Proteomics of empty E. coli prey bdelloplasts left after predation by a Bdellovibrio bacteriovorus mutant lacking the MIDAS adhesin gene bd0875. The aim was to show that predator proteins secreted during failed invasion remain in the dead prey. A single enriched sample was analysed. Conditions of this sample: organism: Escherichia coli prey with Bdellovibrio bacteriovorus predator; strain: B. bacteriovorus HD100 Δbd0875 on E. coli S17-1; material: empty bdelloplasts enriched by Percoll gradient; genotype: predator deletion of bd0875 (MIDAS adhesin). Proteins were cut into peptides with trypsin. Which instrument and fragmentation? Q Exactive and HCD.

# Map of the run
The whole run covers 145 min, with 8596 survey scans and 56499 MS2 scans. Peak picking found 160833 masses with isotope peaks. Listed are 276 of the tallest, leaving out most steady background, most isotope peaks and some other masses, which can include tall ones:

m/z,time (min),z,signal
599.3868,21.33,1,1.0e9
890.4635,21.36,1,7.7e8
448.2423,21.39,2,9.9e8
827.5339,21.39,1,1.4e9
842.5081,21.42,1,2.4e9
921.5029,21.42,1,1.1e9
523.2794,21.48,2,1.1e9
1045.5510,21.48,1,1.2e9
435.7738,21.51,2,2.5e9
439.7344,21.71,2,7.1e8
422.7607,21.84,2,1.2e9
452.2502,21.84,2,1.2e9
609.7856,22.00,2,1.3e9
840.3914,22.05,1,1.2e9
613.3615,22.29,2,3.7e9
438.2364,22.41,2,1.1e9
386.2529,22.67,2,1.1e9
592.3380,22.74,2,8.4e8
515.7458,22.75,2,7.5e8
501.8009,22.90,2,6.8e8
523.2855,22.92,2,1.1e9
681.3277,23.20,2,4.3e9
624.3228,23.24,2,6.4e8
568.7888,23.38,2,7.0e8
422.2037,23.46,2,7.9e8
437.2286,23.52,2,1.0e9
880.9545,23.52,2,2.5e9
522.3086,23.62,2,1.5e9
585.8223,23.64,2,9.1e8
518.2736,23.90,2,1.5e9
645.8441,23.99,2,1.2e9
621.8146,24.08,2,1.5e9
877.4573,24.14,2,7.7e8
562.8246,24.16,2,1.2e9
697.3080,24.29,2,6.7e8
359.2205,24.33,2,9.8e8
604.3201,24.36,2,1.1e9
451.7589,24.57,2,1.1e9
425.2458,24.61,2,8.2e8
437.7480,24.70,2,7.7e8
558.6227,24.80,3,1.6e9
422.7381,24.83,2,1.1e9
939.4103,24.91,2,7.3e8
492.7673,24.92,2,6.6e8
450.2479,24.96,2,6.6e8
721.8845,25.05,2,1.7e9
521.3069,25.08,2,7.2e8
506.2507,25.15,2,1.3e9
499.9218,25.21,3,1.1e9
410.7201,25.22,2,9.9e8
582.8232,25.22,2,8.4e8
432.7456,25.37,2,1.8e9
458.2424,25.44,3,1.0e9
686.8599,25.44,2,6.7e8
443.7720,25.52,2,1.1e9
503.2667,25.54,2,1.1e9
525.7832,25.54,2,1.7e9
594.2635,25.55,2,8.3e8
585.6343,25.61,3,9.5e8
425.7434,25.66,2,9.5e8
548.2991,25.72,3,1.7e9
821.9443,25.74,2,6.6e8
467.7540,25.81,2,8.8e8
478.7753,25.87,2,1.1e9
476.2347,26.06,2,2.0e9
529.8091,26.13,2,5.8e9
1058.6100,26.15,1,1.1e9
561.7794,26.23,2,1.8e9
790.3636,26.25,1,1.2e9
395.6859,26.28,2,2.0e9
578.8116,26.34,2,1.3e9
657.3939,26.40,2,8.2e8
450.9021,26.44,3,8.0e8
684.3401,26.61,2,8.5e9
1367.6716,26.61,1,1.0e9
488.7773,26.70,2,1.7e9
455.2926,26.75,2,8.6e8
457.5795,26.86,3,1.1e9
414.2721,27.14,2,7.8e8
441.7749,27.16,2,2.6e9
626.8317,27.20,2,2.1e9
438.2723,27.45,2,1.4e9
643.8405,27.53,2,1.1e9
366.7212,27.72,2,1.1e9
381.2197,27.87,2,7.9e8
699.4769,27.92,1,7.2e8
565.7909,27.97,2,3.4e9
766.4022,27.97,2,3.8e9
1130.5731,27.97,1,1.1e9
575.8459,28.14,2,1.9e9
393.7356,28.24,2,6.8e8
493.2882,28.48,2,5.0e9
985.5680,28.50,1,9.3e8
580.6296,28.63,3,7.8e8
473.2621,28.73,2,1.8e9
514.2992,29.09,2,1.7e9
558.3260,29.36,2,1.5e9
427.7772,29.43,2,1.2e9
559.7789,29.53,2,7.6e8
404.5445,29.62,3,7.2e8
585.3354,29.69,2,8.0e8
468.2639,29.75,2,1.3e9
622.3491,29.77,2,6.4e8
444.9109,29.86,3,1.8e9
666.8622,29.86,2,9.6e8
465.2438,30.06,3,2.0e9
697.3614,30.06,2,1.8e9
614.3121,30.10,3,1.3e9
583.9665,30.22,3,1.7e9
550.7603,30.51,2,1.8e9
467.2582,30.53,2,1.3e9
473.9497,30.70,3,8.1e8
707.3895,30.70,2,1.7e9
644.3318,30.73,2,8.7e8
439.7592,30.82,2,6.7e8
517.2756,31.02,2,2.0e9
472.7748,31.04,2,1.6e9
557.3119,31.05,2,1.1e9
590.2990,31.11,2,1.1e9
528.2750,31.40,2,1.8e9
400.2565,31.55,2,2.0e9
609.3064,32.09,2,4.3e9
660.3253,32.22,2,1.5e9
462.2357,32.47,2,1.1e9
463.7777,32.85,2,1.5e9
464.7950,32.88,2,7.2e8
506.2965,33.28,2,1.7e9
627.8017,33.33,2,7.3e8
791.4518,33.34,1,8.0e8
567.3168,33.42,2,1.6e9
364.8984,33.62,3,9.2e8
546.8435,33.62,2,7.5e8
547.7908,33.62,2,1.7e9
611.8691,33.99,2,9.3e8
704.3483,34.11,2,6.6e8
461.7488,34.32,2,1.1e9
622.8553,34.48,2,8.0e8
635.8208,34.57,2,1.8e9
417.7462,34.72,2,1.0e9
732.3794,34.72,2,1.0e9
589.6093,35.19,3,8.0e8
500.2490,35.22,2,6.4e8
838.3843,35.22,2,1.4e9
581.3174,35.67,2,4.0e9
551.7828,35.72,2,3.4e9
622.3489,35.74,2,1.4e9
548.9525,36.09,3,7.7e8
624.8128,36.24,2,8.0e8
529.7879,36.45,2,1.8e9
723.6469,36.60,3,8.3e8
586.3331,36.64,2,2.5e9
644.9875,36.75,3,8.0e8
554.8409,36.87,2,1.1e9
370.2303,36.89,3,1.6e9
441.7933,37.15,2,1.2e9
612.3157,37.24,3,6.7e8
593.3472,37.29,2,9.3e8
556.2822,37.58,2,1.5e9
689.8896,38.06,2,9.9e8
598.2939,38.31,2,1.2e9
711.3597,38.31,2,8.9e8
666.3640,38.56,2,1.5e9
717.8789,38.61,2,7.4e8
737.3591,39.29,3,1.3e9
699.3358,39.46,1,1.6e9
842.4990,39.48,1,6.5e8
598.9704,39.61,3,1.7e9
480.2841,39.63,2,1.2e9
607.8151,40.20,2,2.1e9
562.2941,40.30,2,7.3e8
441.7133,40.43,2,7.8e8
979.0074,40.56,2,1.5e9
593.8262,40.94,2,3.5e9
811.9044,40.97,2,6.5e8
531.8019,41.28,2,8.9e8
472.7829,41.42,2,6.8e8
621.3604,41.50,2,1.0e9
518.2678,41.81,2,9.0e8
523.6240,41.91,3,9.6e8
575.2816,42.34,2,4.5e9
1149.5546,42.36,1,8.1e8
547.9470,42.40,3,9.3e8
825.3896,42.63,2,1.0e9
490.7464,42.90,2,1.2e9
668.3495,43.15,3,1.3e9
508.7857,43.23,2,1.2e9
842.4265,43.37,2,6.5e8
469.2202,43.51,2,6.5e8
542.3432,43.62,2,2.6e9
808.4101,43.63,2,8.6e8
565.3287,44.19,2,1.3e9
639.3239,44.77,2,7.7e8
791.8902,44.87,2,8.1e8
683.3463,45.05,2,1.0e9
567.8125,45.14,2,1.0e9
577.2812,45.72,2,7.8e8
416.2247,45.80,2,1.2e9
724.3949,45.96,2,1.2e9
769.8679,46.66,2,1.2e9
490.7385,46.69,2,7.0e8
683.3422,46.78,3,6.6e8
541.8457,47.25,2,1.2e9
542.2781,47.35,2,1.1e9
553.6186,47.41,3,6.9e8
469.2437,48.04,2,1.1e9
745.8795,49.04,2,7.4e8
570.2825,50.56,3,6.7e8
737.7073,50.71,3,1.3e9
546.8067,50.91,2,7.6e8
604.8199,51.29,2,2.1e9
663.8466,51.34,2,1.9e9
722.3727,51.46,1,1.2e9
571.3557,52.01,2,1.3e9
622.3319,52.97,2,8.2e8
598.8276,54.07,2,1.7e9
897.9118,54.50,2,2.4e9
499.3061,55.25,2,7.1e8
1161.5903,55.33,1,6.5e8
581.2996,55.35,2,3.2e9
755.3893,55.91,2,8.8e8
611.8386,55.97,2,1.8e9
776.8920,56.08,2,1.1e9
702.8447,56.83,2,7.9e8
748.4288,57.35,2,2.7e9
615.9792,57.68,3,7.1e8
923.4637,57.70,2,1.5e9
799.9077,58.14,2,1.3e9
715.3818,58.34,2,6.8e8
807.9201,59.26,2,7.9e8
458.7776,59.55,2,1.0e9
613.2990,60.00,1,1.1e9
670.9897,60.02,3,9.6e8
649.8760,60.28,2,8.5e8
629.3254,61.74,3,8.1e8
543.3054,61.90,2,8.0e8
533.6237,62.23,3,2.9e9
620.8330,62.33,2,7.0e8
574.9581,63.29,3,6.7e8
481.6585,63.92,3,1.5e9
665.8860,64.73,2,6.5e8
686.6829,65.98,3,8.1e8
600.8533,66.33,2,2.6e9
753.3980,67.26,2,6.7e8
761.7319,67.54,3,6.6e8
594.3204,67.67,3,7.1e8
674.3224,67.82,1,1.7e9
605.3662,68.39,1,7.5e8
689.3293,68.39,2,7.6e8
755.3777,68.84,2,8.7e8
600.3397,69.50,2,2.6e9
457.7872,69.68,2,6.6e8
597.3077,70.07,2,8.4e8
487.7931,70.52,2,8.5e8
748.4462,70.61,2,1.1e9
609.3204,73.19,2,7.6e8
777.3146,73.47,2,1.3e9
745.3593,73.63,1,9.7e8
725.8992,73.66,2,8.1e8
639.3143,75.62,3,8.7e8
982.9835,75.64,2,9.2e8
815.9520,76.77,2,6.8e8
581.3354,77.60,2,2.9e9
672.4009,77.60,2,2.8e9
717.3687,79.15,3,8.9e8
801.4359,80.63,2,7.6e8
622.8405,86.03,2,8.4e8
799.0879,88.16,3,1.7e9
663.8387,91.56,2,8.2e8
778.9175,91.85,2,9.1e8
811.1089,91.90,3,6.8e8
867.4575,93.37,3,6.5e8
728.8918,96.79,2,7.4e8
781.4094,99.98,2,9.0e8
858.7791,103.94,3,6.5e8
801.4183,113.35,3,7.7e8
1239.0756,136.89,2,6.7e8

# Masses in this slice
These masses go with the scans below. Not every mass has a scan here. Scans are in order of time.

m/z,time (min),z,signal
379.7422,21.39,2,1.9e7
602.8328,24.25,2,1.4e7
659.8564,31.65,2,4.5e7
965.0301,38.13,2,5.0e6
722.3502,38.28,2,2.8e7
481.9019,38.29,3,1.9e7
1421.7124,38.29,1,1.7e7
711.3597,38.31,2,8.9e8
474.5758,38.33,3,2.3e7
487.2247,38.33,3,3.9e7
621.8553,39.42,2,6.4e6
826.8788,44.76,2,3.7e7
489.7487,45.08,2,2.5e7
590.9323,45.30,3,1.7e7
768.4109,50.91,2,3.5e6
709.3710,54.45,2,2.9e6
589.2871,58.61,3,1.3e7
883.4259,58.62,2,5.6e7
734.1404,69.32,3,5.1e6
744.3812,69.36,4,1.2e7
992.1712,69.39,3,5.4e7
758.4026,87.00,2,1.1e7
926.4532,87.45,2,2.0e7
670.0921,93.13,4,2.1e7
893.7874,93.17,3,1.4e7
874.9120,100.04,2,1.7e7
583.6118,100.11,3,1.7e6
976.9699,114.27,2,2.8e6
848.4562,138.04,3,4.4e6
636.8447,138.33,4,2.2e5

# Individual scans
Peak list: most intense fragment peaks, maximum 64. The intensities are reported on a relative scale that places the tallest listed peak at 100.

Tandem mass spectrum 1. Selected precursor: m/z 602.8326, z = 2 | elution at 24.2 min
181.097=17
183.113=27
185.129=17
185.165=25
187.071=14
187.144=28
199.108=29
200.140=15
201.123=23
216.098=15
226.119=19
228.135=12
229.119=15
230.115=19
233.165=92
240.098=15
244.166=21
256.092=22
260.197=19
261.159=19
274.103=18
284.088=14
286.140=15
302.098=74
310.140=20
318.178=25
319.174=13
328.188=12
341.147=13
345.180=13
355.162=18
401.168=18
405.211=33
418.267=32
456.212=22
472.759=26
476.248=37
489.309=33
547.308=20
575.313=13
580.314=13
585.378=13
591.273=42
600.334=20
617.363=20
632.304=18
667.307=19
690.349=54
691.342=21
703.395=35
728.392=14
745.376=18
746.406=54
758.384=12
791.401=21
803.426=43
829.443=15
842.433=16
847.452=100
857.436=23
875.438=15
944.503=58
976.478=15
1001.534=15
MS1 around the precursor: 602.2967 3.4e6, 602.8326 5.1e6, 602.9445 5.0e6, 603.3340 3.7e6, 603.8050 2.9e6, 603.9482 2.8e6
Proposed sequence: FLPTEQAGTLK
Estimated probability: 99%
Lower-ranked matches: -
Ion assignments: 230.115: internal AGT | 233.165: a2 | 260.197: y2 | 261.159: b2 | 418.267: y4 | 456.212: internal PTEQ | 472.759: y9^2 | 489.309: y5 | 600.334: y6-17 | 617.363: y6 | 728.392: y7-18 | 746.406: y7 | 829.443: y8-18 | 847.452: y8 | 944.503: y9

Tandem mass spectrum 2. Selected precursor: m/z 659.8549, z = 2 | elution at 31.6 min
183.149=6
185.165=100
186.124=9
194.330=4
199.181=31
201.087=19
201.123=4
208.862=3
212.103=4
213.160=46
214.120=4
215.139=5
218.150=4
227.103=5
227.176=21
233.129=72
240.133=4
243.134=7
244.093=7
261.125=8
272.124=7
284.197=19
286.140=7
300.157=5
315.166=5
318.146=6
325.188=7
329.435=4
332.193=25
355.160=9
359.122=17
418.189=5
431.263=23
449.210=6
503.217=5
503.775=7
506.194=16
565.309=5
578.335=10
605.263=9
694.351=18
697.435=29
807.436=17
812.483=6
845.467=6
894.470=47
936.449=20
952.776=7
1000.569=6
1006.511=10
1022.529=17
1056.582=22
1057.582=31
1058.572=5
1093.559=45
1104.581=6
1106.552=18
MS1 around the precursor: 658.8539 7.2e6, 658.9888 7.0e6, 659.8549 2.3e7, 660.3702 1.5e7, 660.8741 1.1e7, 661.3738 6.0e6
Proposed sequence: VIAVDDQFVNAK
Estimated probability: 99%
Lower-ranked matches: -
Ion assignments: 185.165: a2 | 201.123: y2-17 | 213.160: b2 | 218.150: y2 | 284.197: b3 | 286.140: internal AVD | 315.166: y3-17 | 332.193: y3 | 359.122: internal DDQ | 431.263: y4 | 578.335: y5 | 936.449: y8 | 1106.552: y10

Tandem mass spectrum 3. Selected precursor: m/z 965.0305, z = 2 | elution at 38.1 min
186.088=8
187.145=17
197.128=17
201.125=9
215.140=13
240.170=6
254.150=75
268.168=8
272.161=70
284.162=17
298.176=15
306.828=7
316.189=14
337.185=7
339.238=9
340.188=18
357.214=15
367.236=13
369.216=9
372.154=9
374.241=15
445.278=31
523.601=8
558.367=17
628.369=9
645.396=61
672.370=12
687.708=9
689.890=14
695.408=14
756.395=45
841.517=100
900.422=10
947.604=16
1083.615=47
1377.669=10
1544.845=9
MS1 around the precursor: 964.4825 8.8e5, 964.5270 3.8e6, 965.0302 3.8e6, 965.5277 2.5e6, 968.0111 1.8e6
Proposed sequence: no peptide assigned

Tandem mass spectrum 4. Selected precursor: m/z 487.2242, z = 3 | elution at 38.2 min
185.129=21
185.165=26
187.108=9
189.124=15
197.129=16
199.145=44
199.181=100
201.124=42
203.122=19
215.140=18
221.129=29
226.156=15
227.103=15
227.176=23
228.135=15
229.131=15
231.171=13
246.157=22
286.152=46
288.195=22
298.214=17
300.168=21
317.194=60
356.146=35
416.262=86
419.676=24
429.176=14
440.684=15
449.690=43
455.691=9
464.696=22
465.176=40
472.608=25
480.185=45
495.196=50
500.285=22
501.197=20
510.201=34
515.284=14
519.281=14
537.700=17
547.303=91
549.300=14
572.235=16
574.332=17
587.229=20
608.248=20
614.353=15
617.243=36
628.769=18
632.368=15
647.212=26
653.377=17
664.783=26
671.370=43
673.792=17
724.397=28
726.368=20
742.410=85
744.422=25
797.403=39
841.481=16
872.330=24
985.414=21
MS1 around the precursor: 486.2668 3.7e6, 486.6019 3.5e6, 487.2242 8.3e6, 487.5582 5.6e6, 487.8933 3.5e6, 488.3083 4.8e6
Proposed sequence: no peptide assigned

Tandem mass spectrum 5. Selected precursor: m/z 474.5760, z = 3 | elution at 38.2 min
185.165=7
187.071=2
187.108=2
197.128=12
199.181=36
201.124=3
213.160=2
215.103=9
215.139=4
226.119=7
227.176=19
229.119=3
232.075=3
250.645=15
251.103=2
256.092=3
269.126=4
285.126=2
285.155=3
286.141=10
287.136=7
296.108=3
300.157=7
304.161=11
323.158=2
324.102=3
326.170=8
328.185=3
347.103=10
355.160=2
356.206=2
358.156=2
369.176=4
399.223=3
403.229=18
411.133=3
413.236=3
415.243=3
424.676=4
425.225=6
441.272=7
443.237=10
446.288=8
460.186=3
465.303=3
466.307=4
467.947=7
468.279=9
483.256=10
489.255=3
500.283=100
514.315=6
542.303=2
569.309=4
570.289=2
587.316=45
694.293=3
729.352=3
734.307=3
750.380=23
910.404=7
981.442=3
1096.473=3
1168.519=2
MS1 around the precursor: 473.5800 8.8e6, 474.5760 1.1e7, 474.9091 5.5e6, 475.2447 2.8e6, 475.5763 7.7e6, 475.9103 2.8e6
Proposed sequence: LLVDAC[Carbamidomethyl]YSPVER
Estimated probability: 99%
Lower-ranked matches: -
Ion assignments: 185.165: internal LV-28 | 187.071: internal DA | 187.108: internal VD-28 | 197.128: internal PV | 199.181: a2 | 201.124: internal VE-28 | 213.160: internal LV | 215.103: internal VD | 227.176: b2 | 229.119: internal VE | 232.075: internal AC[Carbamidomethyl] | 250.645: y4^2 | 251.103: internal YS | 285.155: y5-18^2 | 286.141: internal VDA | 287.136: y2-17 | 296.108: internal C[Carbamidomethyl]Y-28 | 304.161: y2 | 324.102: internal C[Carbamidomethyl]Y | 326.170: internal PVE | 328.185: internal LVD | 347.103: internal DAC[Carbamidomethyl] | 399.223: internal LVDA | 403.229: y3 | 411.133: internal C[Carbamidomethyl]YS | 441.272: b4 | 483.256: y4-17 | 500.283: y4 | 569.309: y5-18 | 570.289: y5-17 | 587.316: y5 | 750.380: y6 | 910.404: y7 | 981.442: y8 | 1096.473: y9

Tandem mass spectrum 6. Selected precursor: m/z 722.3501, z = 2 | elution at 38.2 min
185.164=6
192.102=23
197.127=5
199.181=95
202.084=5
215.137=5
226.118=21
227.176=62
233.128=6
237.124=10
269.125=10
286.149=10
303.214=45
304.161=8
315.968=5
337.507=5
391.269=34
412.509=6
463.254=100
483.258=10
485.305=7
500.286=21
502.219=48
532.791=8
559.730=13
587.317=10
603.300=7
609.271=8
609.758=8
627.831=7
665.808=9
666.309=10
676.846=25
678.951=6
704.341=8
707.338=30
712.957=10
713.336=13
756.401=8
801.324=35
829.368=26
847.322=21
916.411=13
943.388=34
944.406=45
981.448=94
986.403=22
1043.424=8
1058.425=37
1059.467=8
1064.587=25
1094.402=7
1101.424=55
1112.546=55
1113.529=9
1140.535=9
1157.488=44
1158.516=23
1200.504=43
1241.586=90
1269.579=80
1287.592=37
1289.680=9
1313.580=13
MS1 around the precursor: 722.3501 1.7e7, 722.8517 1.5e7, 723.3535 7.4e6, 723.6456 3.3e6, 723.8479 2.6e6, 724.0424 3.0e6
Compared with scan 5, the neutral mass is about 21.98 Da heavier. Recurring here: scan 5's b2, y2, y4, y5 and y8. Shifted by that mass: that scan's b4 to 463.254.
Proposed sequence: LLVDAC[Carbamidomethyl]YSPVER, carrying a sodium ion in place of a proton (+21.982 Da) at an undetermined site
Estimated probability: 90%
Lower-ranked matches: -
Ion assignments: 197.127: internal PV | 199.181: a2 | 227.176: b2 | 286.149: y2-18 | 304.161: y2 | 463.254: b4 | 483.258: y4-17 | 500.286: y4 | 559.730: y9^2 | 587.317: y5 | 609.271: y10^2 | 665.808: y11^2 | 666.309: y11^2 isotope | 713.336: precursor-18^2 | 944.406: b8 | 981.448: y8 | 1101.424: y9-17 | 1112.546: a10 | 1140.535: b10 | 1200.504: y10-17 | 1241.586: a11 | 1269.579: b11 | 1313.580: y11-17

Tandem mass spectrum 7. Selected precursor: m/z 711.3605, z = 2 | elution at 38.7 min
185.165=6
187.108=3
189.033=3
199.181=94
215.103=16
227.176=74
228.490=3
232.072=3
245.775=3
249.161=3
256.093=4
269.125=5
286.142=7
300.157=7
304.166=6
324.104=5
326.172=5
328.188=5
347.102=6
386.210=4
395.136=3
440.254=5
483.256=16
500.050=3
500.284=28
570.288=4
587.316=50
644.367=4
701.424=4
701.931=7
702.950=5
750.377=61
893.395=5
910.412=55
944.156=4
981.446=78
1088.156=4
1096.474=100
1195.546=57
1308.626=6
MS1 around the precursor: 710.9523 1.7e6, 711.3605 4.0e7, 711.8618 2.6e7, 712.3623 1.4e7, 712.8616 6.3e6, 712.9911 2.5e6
The same neutral mass as scan 5, in a different charge state. Recurring here: that scan's b2, y2, y4, y5, y6, y7, y8 and y9.
Proposed sequence: LLVDAC[Carbamidomethyl]YSPVER
Estimated probability: 99%
Lower-ranked matches: -
Ion assignments: 187.108: internal VD-28 | 199.181: a2 | 215.103: internal VD | 227.176: b2 | 286.142: internal VDA | 304.166: y2 | 324.104: internal C[Carbamidomethyl]Y | 326.172: internal PVE | 328.188: internal LVD | 347.102: internal DAC[Carbamidomethyl] | 395.136: internal AC[Carbamidomethyl]Y | 483.256: y4-17 | 500.284: y4 | 570.288: y5-17 | 587.316: y5 | 750.377: y6 | 910.412: y7 | 981.446: y8 | 1096.474: y9 | 1195.546: y10 | 1308.626: y11

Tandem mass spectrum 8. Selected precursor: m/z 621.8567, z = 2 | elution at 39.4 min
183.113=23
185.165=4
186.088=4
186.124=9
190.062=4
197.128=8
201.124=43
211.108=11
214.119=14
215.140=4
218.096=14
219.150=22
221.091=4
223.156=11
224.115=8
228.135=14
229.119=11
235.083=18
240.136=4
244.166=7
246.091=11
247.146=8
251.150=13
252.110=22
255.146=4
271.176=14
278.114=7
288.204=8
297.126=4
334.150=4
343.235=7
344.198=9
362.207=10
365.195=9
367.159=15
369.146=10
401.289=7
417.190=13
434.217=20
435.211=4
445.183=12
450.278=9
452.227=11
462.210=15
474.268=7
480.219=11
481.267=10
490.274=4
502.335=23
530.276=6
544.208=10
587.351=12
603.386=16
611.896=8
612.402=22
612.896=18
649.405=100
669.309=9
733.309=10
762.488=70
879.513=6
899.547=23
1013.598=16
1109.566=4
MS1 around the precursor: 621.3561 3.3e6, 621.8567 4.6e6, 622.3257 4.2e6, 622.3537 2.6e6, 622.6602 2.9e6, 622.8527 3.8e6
Proposed sequence: EVNHLFTIIR at M+1
Estimated probability: 99%
Lower-ranked matches: -
Ion assignments: 186.124: internal VN-28 | 197.128: internal TI-18 | 201.124: a2 | 211.108: b2-18 | 214.119: internal VN | 215.140: internal TI | 223.156: internal HL-28 | 224.115: internal NH-28 | 229.119: b2 | 251.150: internal HL | 252.110: internal NH | 271.176: y2-17 | 288.204: y2 | 344.198: internal LFT-18 | 362.207: internal LFT | 365.195: internal NHL | 401.289: y3 | 450.278: y7^2 | 452.227: a4 | 462.210: b4-18 | 480.219: b4 | 502.335: y4 | 649.405: y5 | 762.488: y6 | 899.547: y7 | 1013.598: y8

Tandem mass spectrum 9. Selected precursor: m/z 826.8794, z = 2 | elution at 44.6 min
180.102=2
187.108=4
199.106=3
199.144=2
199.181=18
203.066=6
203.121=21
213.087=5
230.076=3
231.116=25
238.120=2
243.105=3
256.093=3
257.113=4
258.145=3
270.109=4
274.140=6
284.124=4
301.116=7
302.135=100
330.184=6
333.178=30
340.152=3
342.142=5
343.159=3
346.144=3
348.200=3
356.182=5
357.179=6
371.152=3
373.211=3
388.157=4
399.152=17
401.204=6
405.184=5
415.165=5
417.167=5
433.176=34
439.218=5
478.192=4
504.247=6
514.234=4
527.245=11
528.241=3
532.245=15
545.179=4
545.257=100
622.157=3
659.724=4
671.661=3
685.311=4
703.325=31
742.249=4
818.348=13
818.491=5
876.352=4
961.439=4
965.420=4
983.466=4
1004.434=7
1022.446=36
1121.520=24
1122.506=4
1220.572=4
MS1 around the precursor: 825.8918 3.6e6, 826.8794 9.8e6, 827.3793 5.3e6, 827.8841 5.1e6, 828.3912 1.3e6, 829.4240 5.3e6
Proposed sequence: SDVMVVGFDGTPDGEK
Estimated probability: 99%
Lower-ranked matches: -
Ion assignments: 199.144: internal VV | 203.066: b2 | 203.121: internal VM-28 | 213.087: internal PD | 231.116: internal VM | 258.145: y2-18 | 270.109: internal PDG | 274.140: a3 | 284.124: b3-18 | 302.135: b3 | 330.184: internal VMV | 333.178: y3 | 346.144: internal DVM | 399.152: internal PDGE | 405.184: a4 | 415.165: b4-18 | 433.176: b4 | 504.247: a5 | 514.234: b5-18 | 527.245: y5-18 | 532.245: b5 | 545.257: y5 | 685.311: y7-18 | 703.325: y7 | 818.348: y8 | 965.420: y9 | 1004.434: y10-18 | 1022.446: y10 | 1121.520: y11 | 1220.572: y12

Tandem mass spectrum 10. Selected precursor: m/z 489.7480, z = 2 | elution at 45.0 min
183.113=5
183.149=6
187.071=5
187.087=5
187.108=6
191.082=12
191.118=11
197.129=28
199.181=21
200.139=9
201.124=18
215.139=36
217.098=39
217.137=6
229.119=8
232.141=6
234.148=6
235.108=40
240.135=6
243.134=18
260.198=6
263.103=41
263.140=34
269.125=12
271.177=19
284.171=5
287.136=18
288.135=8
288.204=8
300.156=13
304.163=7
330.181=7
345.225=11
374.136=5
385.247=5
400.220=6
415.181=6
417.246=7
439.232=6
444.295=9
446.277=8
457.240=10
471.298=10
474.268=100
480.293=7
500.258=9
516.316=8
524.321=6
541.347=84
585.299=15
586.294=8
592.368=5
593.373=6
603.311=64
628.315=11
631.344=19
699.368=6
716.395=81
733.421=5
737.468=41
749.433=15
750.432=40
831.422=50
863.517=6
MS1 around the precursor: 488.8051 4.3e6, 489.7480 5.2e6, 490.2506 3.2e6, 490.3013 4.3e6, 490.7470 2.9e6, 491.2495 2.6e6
Proposed sequence: FDIDNNIK
Estimated probability: 35%
Lower-ranked matches: FIDDNNIK (10%)
These differ by one swap of neighbours.
Ion assignments (best match): 235.108: a2 | 260.198: y2 | 263.103: b2 | 585.299: y5-18 | 603.311: y5 | 699.368: y6-17 | 716.395: y6 | 831.422: y7
Probably co-isolated: ELPVPVIGR, 2+, precursor 490.30. Ions: 232.141: y2 | 243.134: b2 | 345.225: y3 | 444.295: y4 | 541.347: y5 | 737.468: y7

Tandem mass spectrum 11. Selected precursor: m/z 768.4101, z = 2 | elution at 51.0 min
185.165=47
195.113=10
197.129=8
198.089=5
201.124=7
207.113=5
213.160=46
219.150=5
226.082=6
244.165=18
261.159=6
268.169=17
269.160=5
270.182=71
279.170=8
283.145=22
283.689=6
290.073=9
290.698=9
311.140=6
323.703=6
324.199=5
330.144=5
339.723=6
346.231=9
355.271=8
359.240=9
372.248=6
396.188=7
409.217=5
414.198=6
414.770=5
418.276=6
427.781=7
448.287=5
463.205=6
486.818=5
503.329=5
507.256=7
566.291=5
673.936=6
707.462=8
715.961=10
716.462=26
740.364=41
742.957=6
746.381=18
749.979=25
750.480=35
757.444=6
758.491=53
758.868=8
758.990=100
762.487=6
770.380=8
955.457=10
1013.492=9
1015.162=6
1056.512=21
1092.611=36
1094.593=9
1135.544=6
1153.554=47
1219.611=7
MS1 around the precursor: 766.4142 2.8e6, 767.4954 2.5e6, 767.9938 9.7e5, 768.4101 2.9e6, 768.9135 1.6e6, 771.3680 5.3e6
Proposed sequence: VLGLPTGGTPMTTYK
Estimated probability: 90%
Lower-ranked matches: -
Ion assignments: 185.165: a2 | 213.160: b2 | 268.169: internal GLP | 270.182: b3 | 414.198: internal PTGGT | 740.364: y6 | 955.457: y9 | 1056.512: y10 | 1135.544: y11-18 | 1153.554: y11

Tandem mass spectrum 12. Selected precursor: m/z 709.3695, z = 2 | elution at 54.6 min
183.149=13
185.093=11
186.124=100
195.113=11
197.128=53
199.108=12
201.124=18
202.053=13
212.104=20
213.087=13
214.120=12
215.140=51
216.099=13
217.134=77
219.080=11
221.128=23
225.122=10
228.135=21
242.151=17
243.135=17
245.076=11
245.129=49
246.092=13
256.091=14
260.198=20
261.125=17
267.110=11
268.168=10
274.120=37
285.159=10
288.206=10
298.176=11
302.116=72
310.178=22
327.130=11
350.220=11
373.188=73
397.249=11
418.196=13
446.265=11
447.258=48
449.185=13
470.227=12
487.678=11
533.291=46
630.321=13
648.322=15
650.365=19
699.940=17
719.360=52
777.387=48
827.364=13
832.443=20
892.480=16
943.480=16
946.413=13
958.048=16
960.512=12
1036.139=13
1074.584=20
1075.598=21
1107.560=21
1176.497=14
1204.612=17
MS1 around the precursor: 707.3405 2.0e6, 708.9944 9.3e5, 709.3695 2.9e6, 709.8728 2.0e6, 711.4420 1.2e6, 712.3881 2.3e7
Proposed sequence: NVPFQLADSALDK
Estimated probability: 98%
Lower-ranked matches: -
Ion assignments: 186.124: a2 | 214.120: b2 | 373.188: internal PFQ | 446.265: y4 | 533.291: y5 | 630.321: y6-18 | 648.322: y6 | 719.360: y7 | 832.443: y8 | 943.480: y9-17 | 960.512: y9 | 1107.560: y10 | 1204.612: y11

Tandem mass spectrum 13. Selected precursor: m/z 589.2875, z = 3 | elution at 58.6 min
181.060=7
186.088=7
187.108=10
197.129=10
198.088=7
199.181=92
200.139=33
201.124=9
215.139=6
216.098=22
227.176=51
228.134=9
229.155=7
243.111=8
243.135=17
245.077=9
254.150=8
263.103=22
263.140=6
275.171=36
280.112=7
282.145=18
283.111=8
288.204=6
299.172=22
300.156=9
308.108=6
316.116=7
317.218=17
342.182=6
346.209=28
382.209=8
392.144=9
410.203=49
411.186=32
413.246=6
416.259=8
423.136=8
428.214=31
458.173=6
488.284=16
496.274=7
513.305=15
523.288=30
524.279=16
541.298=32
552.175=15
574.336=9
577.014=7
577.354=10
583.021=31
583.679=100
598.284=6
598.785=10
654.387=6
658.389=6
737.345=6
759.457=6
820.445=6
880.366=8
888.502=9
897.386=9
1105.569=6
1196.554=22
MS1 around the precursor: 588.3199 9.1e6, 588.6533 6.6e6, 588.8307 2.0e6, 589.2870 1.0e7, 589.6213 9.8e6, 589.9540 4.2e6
Proposed sequence: QGLEIISQC[Carbamidomethyl]FDEAKQ
Estimated probability: 99%
Lower-ranked matches: -
Ion assignments: 186.088: b2 | 275.171: y2 | 282.145: b3-17 | 299.172: b3 | 300.156: internal GLE | 316.116: internal DEA | 346.209: y3 | 392.144: internal FDE | 410.203: b4-18 | 411.186: b4-17 | 423.136: internal C[Carbamidomethyl]FD | 428.214: b4 | 513.305: a5 | 523.288: b5-18 | 541.298: b5 | 552.175: internal C[Carbamidomethyl]FDE | 654.387: b6 | 737.345: y6 | 897.386: y7

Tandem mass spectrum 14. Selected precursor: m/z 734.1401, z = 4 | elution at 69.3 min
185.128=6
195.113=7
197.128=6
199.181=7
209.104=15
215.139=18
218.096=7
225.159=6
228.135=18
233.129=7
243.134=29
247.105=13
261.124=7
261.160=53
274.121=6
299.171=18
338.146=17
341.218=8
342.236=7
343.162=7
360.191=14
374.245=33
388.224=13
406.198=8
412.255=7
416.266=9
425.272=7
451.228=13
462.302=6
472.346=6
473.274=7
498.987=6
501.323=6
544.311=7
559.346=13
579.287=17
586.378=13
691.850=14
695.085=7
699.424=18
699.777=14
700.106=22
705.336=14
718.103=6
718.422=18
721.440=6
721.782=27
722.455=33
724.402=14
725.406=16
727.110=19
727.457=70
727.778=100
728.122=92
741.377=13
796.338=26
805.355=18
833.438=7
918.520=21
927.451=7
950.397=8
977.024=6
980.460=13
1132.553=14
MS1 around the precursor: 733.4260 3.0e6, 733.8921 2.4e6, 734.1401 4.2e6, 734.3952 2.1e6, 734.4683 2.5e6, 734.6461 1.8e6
Proposed sequence: AHEIQGC[Carbamidomethyl]IALENSFN[Deamidated]RVGLDHVLLVK
Estimated probability: 40%
Lower-ranked matches: AHEIQGC[Carbamidomethyl]IALEN[Deamidated]SFNRVGLDHVLLVK (30%); AHEIQGC[Carbamidomethyl]IALENSFNRVGLDHVLLVK at M+1 (15%)
A deamidated peptide is hard to tell from a heavier isotope of the unmodified one.
Ion assignments (best match): 209.104: b2 | 338.146: b3 | 342.236: y3-17 | 412.255: y7^2 | 451.228: b4 | 472.346: y4 | 579.287: b5 | 796.338: b7 | 980.460: b9

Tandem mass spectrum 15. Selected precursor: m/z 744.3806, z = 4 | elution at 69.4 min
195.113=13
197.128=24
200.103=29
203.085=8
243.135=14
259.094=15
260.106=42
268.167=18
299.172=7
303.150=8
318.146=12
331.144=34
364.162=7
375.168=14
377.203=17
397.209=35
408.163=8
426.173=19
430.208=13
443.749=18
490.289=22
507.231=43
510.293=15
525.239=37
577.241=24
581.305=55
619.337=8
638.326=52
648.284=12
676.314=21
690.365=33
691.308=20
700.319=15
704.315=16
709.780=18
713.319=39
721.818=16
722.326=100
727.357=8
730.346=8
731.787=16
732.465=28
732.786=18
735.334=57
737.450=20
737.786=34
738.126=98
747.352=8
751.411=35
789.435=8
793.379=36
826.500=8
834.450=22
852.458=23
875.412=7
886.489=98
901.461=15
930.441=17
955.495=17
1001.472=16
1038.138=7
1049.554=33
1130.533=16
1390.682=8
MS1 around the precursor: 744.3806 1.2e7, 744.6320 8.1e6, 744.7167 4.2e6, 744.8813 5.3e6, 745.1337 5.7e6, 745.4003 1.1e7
Proposed sequence: NSHSVIITPGYGMAVAQAQYPVAEITEK
Estimated probability: 90%
Lower-ranked matches: -
Ion assignments: 260.106: internal GMA | 268.167: internal PVA | 299.172: internal VAQ | 318.146: internal PGY | 375.168: internal PGYG | 377.203: y3 | 397.209: internal PVAE | 408.163: b4-18 | 426.173: b4 | 443.749: y8^2 | 490.289: y4 | 507.231: b5-18 | 510.293: internal PVAEI | 525.239: b5 | 577.241: internal PGYGMA | 619.337: y5 | 638.326: b6 | 690.365: y6 | 751.411: b7 | 789.435: y7 | 834.450: b8-18 | 852.458: b8 | 886.489: y8 | 1049.554: y9

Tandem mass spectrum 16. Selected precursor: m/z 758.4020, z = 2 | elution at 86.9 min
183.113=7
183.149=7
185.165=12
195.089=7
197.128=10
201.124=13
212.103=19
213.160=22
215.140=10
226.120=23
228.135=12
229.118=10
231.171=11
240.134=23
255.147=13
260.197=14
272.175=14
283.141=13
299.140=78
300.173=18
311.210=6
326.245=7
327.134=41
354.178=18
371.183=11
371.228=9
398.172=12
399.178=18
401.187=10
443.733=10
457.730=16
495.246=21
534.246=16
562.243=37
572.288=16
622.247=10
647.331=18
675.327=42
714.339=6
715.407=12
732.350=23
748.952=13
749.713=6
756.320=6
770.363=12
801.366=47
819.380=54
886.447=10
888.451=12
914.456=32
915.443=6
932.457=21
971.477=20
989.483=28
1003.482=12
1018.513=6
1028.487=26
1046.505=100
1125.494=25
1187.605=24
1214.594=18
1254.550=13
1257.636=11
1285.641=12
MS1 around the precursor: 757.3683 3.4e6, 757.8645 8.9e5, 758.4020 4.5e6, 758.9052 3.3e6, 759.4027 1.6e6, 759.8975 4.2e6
Proposed sequence: HGGFYLGSIGGPAAVL
Estimated probability: 99%
Lower-ranked matches: -
Ion assignments: 183.113: internal SI-18 | 195.089: b2 | 201.124: internal SI | 212.103: internal GGP | 213.160: y2-18 | 226.120: internal GPA | 228.135: internal IGG | 231.171: y2 | 240.134: internal PAA | 283.141: internal GGPA | 371.183: a4 | 371.228: internal LGSI | 399.178: b4 | 401.187: b8-18^2 | 457.730: b9-18^2 | 495.246: b10^2 | 534.246: a5 | 562.243: b5 | 572.288: b12^2 | 647.331: a6 | 675.327: b6 | 714.339: b7-18 | 732.350: b7 | 801.366: b8-18 | 819.380: b8 | 914.456: b9-18 | 932.457: b9 | 971.477: b10-18 | 989.483: b10 | 1018.513: a11 | 1028.487: b11-18 | 1046.505: b11 | 1214.594: b13 | 1257.636: a14 | 1285.641: b14

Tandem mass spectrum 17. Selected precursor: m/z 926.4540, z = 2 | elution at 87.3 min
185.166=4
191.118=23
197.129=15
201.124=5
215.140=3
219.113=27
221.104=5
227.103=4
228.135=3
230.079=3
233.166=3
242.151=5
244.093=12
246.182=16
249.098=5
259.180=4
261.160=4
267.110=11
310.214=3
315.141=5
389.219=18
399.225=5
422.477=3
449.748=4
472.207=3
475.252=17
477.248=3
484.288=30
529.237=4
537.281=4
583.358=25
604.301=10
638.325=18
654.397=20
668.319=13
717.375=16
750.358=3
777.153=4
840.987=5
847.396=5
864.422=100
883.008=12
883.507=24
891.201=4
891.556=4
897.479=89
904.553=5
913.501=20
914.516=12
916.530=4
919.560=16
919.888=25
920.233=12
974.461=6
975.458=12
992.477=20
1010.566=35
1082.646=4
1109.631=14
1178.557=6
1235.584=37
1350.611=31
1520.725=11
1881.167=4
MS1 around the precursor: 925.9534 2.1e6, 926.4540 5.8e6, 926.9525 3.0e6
Proposed sequence: AFIGIDGWQPETGFTGR
Estimated probability: 99%
Lower-ranked matches: -
Ion assignments: 191.118: a2 | 219.113: b2 | 389.219: b4 | 399.225: internal IGID | 484.288: b5-18 | 537.281: y5 | 638.325: y6 | 847.396: y8-17 | 864.422: y8 | 974.461: y9-18 | 975.458: y9-17 | 992.477: y9 | 1178.557: y10 | 1235.584: y11 | 1350.611: y12 | 1520.725: y14

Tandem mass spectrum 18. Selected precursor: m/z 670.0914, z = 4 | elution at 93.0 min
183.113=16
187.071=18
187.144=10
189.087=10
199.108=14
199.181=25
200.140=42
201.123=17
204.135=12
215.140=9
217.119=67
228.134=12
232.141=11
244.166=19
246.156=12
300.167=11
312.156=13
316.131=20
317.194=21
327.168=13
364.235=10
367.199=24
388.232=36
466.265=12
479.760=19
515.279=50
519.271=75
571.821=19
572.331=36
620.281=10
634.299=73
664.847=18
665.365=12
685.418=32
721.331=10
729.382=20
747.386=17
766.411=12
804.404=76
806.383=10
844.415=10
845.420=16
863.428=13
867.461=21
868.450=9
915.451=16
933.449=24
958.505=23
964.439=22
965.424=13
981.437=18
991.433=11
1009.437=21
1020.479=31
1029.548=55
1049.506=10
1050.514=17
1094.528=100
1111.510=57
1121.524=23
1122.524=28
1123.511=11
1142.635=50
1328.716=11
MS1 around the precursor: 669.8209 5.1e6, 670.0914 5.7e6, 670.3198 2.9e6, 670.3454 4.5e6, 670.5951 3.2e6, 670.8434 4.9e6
Proposed sequence: LIHHAISGEALWEVTSEGLDMAAAR
Estimated probability: 99%
Lower-ranked matches: -
Ion assignments: 183.113: internal IS-18 | 187.071: internal GE | 189.087: internal TS | 199.181: a2 | 201.123: internal IS | 246.156: y2 | 300.167: y3-17 | 316.131: internal WE | 317.194: y3 | 364.235: b3 | 388.232: y4 | 479.760: b9^2 | 515.279: b10^2 | 519.271: y5 | 571.821: b11^2 | 572.331: b5 | 634.299: y6 | 685.418: b6 | 729.382: b13^2 | 747.386: y7 | 804.404: y8 | 933.449: y9 | 958.505: b9 | 1020.479: y10 | 1029.548: b10 | 1121.524: y11 | 1122.524: y11 isotope | 1142.635: b11 | 1328.716: b12

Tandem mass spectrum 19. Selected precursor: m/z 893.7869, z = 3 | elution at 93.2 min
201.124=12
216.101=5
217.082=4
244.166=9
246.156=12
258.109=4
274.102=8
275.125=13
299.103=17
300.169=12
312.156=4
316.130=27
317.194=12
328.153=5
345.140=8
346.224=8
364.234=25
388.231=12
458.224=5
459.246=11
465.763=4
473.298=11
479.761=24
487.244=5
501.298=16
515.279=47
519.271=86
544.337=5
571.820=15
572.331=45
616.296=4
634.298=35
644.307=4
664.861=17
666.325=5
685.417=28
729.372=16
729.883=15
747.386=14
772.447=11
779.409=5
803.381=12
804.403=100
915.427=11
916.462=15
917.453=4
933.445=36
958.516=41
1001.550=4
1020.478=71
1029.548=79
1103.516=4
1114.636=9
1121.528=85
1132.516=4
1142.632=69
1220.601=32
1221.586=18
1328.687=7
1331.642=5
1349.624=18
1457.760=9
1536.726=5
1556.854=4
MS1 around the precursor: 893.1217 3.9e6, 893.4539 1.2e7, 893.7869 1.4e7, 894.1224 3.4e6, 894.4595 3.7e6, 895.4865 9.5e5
Proposed sequence: LIHHAISGEALWEVTSEGLDMAAAR at M+2
Estimated probability: 99%
Lower-ranked matches: -
Ion assignments: 201.124: internal IS | 217.082: internal SE | 246.156: y2 | 258.109: internal GEA | 274.102: internal SGE | 275.125: internal HH | 300.169: y3-17 | 316.130: internal WE | 317.194: y3 | 345.140: internal SGEA | 346.224: b3-18 | 364.234: b3 | 388.231: y4 | 458.224: y9-18^2 | 459.246: internal IHHA | 473.298: a4 | 479.761: b9^2 | 501.298: b4 | 515.279: b10^2 | 519.271: y5 | 544.337: a5 | 571.820: b11^2 | 572.331: b5 | 634.298: y6 | 664.861: b12^2 | 666.325: y13-18^2 | 685.417: b6 | 729.372: b13^2 | 747.386: y7 | 772.447: b7 | 804.403: y8 | 915.427: y9-18 | 933.445: y9 | 958.516: b9 | 1001.550: a10 | 1020.478: y10 | 1029.548: b10 | 1103.516: y11-18 | 1114.636: a11 | 1121.528: y11 | 1142.632: b11 | 1220.601: y12 | 1331.642: y13-18 | 1349.624: y13 | 1457.760: b13

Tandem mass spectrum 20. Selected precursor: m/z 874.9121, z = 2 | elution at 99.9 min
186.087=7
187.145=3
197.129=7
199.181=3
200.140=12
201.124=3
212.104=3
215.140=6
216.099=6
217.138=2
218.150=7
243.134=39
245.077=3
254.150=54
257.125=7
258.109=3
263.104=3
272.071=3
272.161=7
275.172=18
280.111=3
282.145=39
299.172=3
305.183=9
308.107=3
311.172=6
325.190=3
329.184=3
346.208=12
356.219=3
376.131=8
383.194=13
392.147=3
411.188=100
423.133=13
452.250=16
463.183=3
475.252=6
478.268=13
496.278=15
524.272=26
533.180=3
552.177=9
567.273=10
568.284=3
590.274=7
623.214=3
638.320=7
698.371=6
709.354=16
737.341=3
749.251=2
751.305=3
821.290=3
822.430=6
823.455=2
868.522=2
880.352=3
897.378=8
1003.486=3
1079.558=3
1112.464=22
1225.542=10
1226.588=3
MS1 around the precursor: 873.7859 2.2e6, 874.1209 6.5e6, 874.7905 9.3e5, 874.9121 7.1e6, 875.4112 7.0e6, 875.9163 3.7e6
Against scan 13, this peptide measures about 17.03 Da lighter. Recurring here: scan 13's y2, y3, y6 and y7. Moved by the same mass: scan 13's b3 to 282.145, b4 to 411.188, b5 to 524.272.
Proposed sequence: [Gln->pyro-Glu]-QGLEIISQC[Carbamidomethyl]FDEAKQ
Estimated probability: 99%
Lower-ranked matches: -
Ion assignments: 200.140: internal AK | 201.124: internal IS | 215.140: internal LE-28 | 216.099: internal SQ | 243.134: internal LE | 245.077: internal DE | 254.150: a3 | 263.104: internal FD | 275.172: y2 | 280.111: internal C[Carbamidomethyl]F-28 | 282.145: b3 | 308.107: internal C[Carbamidomethyl]F | 329.184: y3-17 | 346.208: y3 | 356.219: internal LEI | 376.131: internal SQC[Carbamidomethyl] | 383.194: a4 | 392.147: internal FDE | 411.188: b4 | 423.133: internal C[Carbamidomethyl]FD | 463.183: internal FDEA | 475.252: y4 | 496.278: a5 | 524.272: b5 | 552.177: internal C[Carbamidomethyl]FDE | 590.274: y5 | 737.341: y6 | 880.352: y7-17 | 897.378: y7 | 1112.464: y9 | 1225.542: y10

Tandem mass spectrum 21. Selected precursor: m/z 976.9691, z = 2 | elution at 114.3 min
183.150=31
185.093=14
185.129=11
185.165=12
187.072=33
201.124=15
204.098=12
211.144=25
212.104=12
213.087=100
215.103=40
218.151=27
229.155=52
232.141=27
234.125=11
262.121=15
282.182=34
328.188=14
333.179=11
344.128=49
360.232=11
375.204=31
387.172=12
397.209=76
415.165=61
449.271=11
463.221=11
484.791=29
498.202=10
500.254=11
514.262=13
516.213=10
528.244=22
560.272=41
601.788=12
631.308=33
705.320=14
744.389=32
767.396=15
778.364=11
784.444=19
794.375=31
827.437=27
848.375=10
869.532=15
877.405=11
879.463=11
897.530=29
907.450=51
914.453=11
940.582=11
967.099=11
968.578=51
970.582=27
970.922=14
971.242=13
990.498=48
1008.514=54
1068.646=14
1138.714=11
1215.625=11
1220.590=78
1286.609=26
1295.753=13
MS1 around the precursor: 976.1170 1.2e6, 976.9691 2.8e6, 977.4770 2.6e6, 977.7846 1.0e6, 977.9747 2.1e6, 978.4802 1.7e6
Proposed sequence: YPLADYALTPDMAIVDAN
Estimated probability: 80%
Lower-ranked matches: -
Ion assignments: 187.072: y2-17 | 204.098: y2 | 282.182: internal PLA | 328.188: internal IVD | 344.128: internal PDM | 397.209: internal PLAD | 415.165: internal PDMA | 463.221: internal LADY | 560.272: b5 | 631.308: internal PLADYA | 705.320: b6-18 | 794.375: b7 | 848.375: y8 | 879.463: a8 | 907.450: b8 | 990.498: b9-18 | 1008.514: b9 | 1220.590: b11

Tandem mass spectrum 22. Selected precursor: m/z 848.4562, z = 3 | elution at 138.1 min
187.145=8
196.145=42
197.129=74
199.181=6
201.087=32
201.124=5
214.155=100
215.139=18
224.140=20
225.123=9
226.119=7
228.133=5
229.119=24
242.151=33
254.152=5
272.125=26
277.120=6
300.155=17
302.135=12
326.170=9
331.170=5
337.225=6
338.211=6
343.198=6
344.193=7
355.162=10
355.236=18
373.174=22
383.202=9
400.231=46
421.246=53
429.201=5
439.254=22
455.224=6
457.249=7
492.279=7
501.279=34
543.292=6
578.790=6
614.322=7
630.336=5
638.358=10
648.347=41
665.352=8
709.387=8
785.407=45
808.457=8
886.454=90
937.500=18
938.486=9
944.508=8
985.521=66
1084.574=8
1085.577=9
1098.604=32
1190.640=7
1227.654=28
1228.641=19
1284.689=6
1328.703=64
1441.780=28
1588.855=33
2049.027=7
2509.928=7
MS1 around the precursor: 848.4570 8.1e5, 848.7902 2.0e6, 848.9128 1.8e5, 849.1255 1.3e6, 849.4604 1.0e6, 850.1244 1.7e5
Proposed sequence: QILTAEAVEFLTELVTHFTPQR
Estimated probability: 99%
Lower-ranked matches: -
Ion assignments: 187.145: internal LT-28 | 197.129: internal LT-18 | 201.087: internal AE | 201.124: internal VT | 214.155: a2 | 215.139: internal LT | 224.140: b2-18 | 225.123: b2-17 | 226.119: internal PQ | 229.119: internal VE | 242.151: b2 | 272.125: internal AEA | 277.120: internal EF | 300.155: internal EAV | 302.135: internal TAE | 337.225: b3-18 | 338.211: b3-17 | 355.236: b3 | 373.174: internal TAEA | 383.202: y3-17 | 400.231: y3 | 429.201: internal EAVE | 439.254: b4-17 | 501.279: y4 | 614.322: y10^2 | 630.336: y5-18 | 638.358: b6-18 | 648.347: y5 | 709.387: b7-18 | 785.407: y6 | 808.457: b8-18 | 886.454: y7 | 937.500: b9-18 | 938.486: b9-17 | 944.508: y16^2 | 985.521: y8 | 1084.574: b10-18 | 1085.577: b10-18 isotope | 1098.604: y9 | 1227.654: y10 | 1328.703: y11 | 1441.780: y12 | 1588.855: y13

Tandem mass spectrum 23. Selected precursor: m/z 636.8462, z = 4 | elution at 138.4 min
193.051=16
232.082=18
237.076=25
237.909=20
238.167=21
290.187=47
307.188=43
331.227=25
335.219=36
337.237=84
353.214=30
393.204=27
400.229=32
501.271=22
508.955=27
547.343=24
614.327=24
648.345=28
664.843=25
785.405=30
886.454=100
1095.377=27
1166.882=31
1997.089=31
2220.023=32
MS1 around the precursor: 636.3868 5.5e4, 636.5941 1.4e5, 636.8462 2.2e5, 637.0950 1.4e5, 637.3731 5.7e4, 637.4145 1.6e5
Proposed sequence: QILTAEAVEFLTELVTHFTPQR at M+1
Estimated probability: 90%
Lower-ranked matches: -
Ion assignments: 393.204: y6^2 | 400.229: y3 | 501.271: y4 | 614.327: y10^2 | 648.345: y5 | 664.843: y11^2 | 785.405: y6 | 886.454: y7

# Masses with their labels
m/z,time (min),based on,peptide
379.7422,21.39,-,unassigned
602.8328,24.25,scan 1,FLPTEQAGTLK
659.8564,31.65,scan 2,VIAVDDQFVNAK
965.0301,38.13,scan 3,unassigned
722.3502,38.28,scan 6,"LLVDAC[Carbamidomethyl]YSPVER plus a sodium ion in place of a proton (+21.982 Da), site not determined"
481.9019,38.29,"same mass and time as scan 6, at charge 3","LLVDAC[Carbamidomethyl]YSPVER and a sodium ion in place of a proton (+21.982 Da), position not fixed by the fragments"
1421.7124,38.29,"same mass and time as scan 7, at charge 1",LLVDAC[Carbamidomethyl]YSPVER
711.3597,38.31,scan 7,LLVDAC[Carbamidomethyl]YSPVER
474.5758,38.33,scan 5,LLVDAC[Carbamidomethyl]YSPVER
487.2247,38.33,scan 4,unassigned
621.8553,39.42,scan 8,EVNHLFTIIR at M+1
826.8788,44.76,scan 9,SDVMVVGFDGTPDGEK
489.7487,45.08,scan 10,FDIDNNIK (only a guess)
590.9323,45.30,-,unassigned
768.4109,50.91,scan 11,VLGLPTGGTPMTTYK
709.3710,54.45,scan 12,NVPFQLADSALDK
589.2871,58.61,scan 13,QGLEIISQC[Carbamidomethyl]FDEAKQ
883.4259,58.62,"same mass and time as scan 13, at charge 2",QGLEIISQC[Carbamidomethyl]FDEAKQ
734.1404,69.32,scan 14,AHEIQGC[Carbamidomethyl]IALENSFN[Deamidated]RVGLDHVLLVK (uncertain)
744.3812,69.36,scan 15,NSHSVIITPGYGMAVAQAQYPVAEITEK
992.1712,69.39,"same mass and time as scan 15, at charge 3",NSHSVIITPGYGMAVAQAQYPVAEITEK
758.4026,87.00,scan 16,HGGFYLGSIGGPAAVL
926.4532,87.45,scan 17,AFIGIDGWQPETGFTGR
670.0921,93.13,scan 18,LIHHAISGEALWEVTSEGLDMAAAR
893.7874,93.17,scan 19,LIHHAISGEALWEVTSEGLDMAAAR at M+2
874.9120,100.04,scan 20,[Gln->pyro-Glu]-QGLEIISQC[Carbamidomethyl]FDEAKQ
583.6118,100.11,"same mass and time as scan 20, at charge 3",[Gln->pyro-Glu]-QGLEIISQC[Carbamidomethyl]FDEAKQ
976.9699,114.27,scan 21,YPLADYALTPDMAIVDAN (uncertain)
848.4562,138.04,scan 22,QILTAEAVEFLTELVTHFTPQR
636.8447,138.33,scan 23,QILTAEAVEFLTELVTHFTPQR at M+1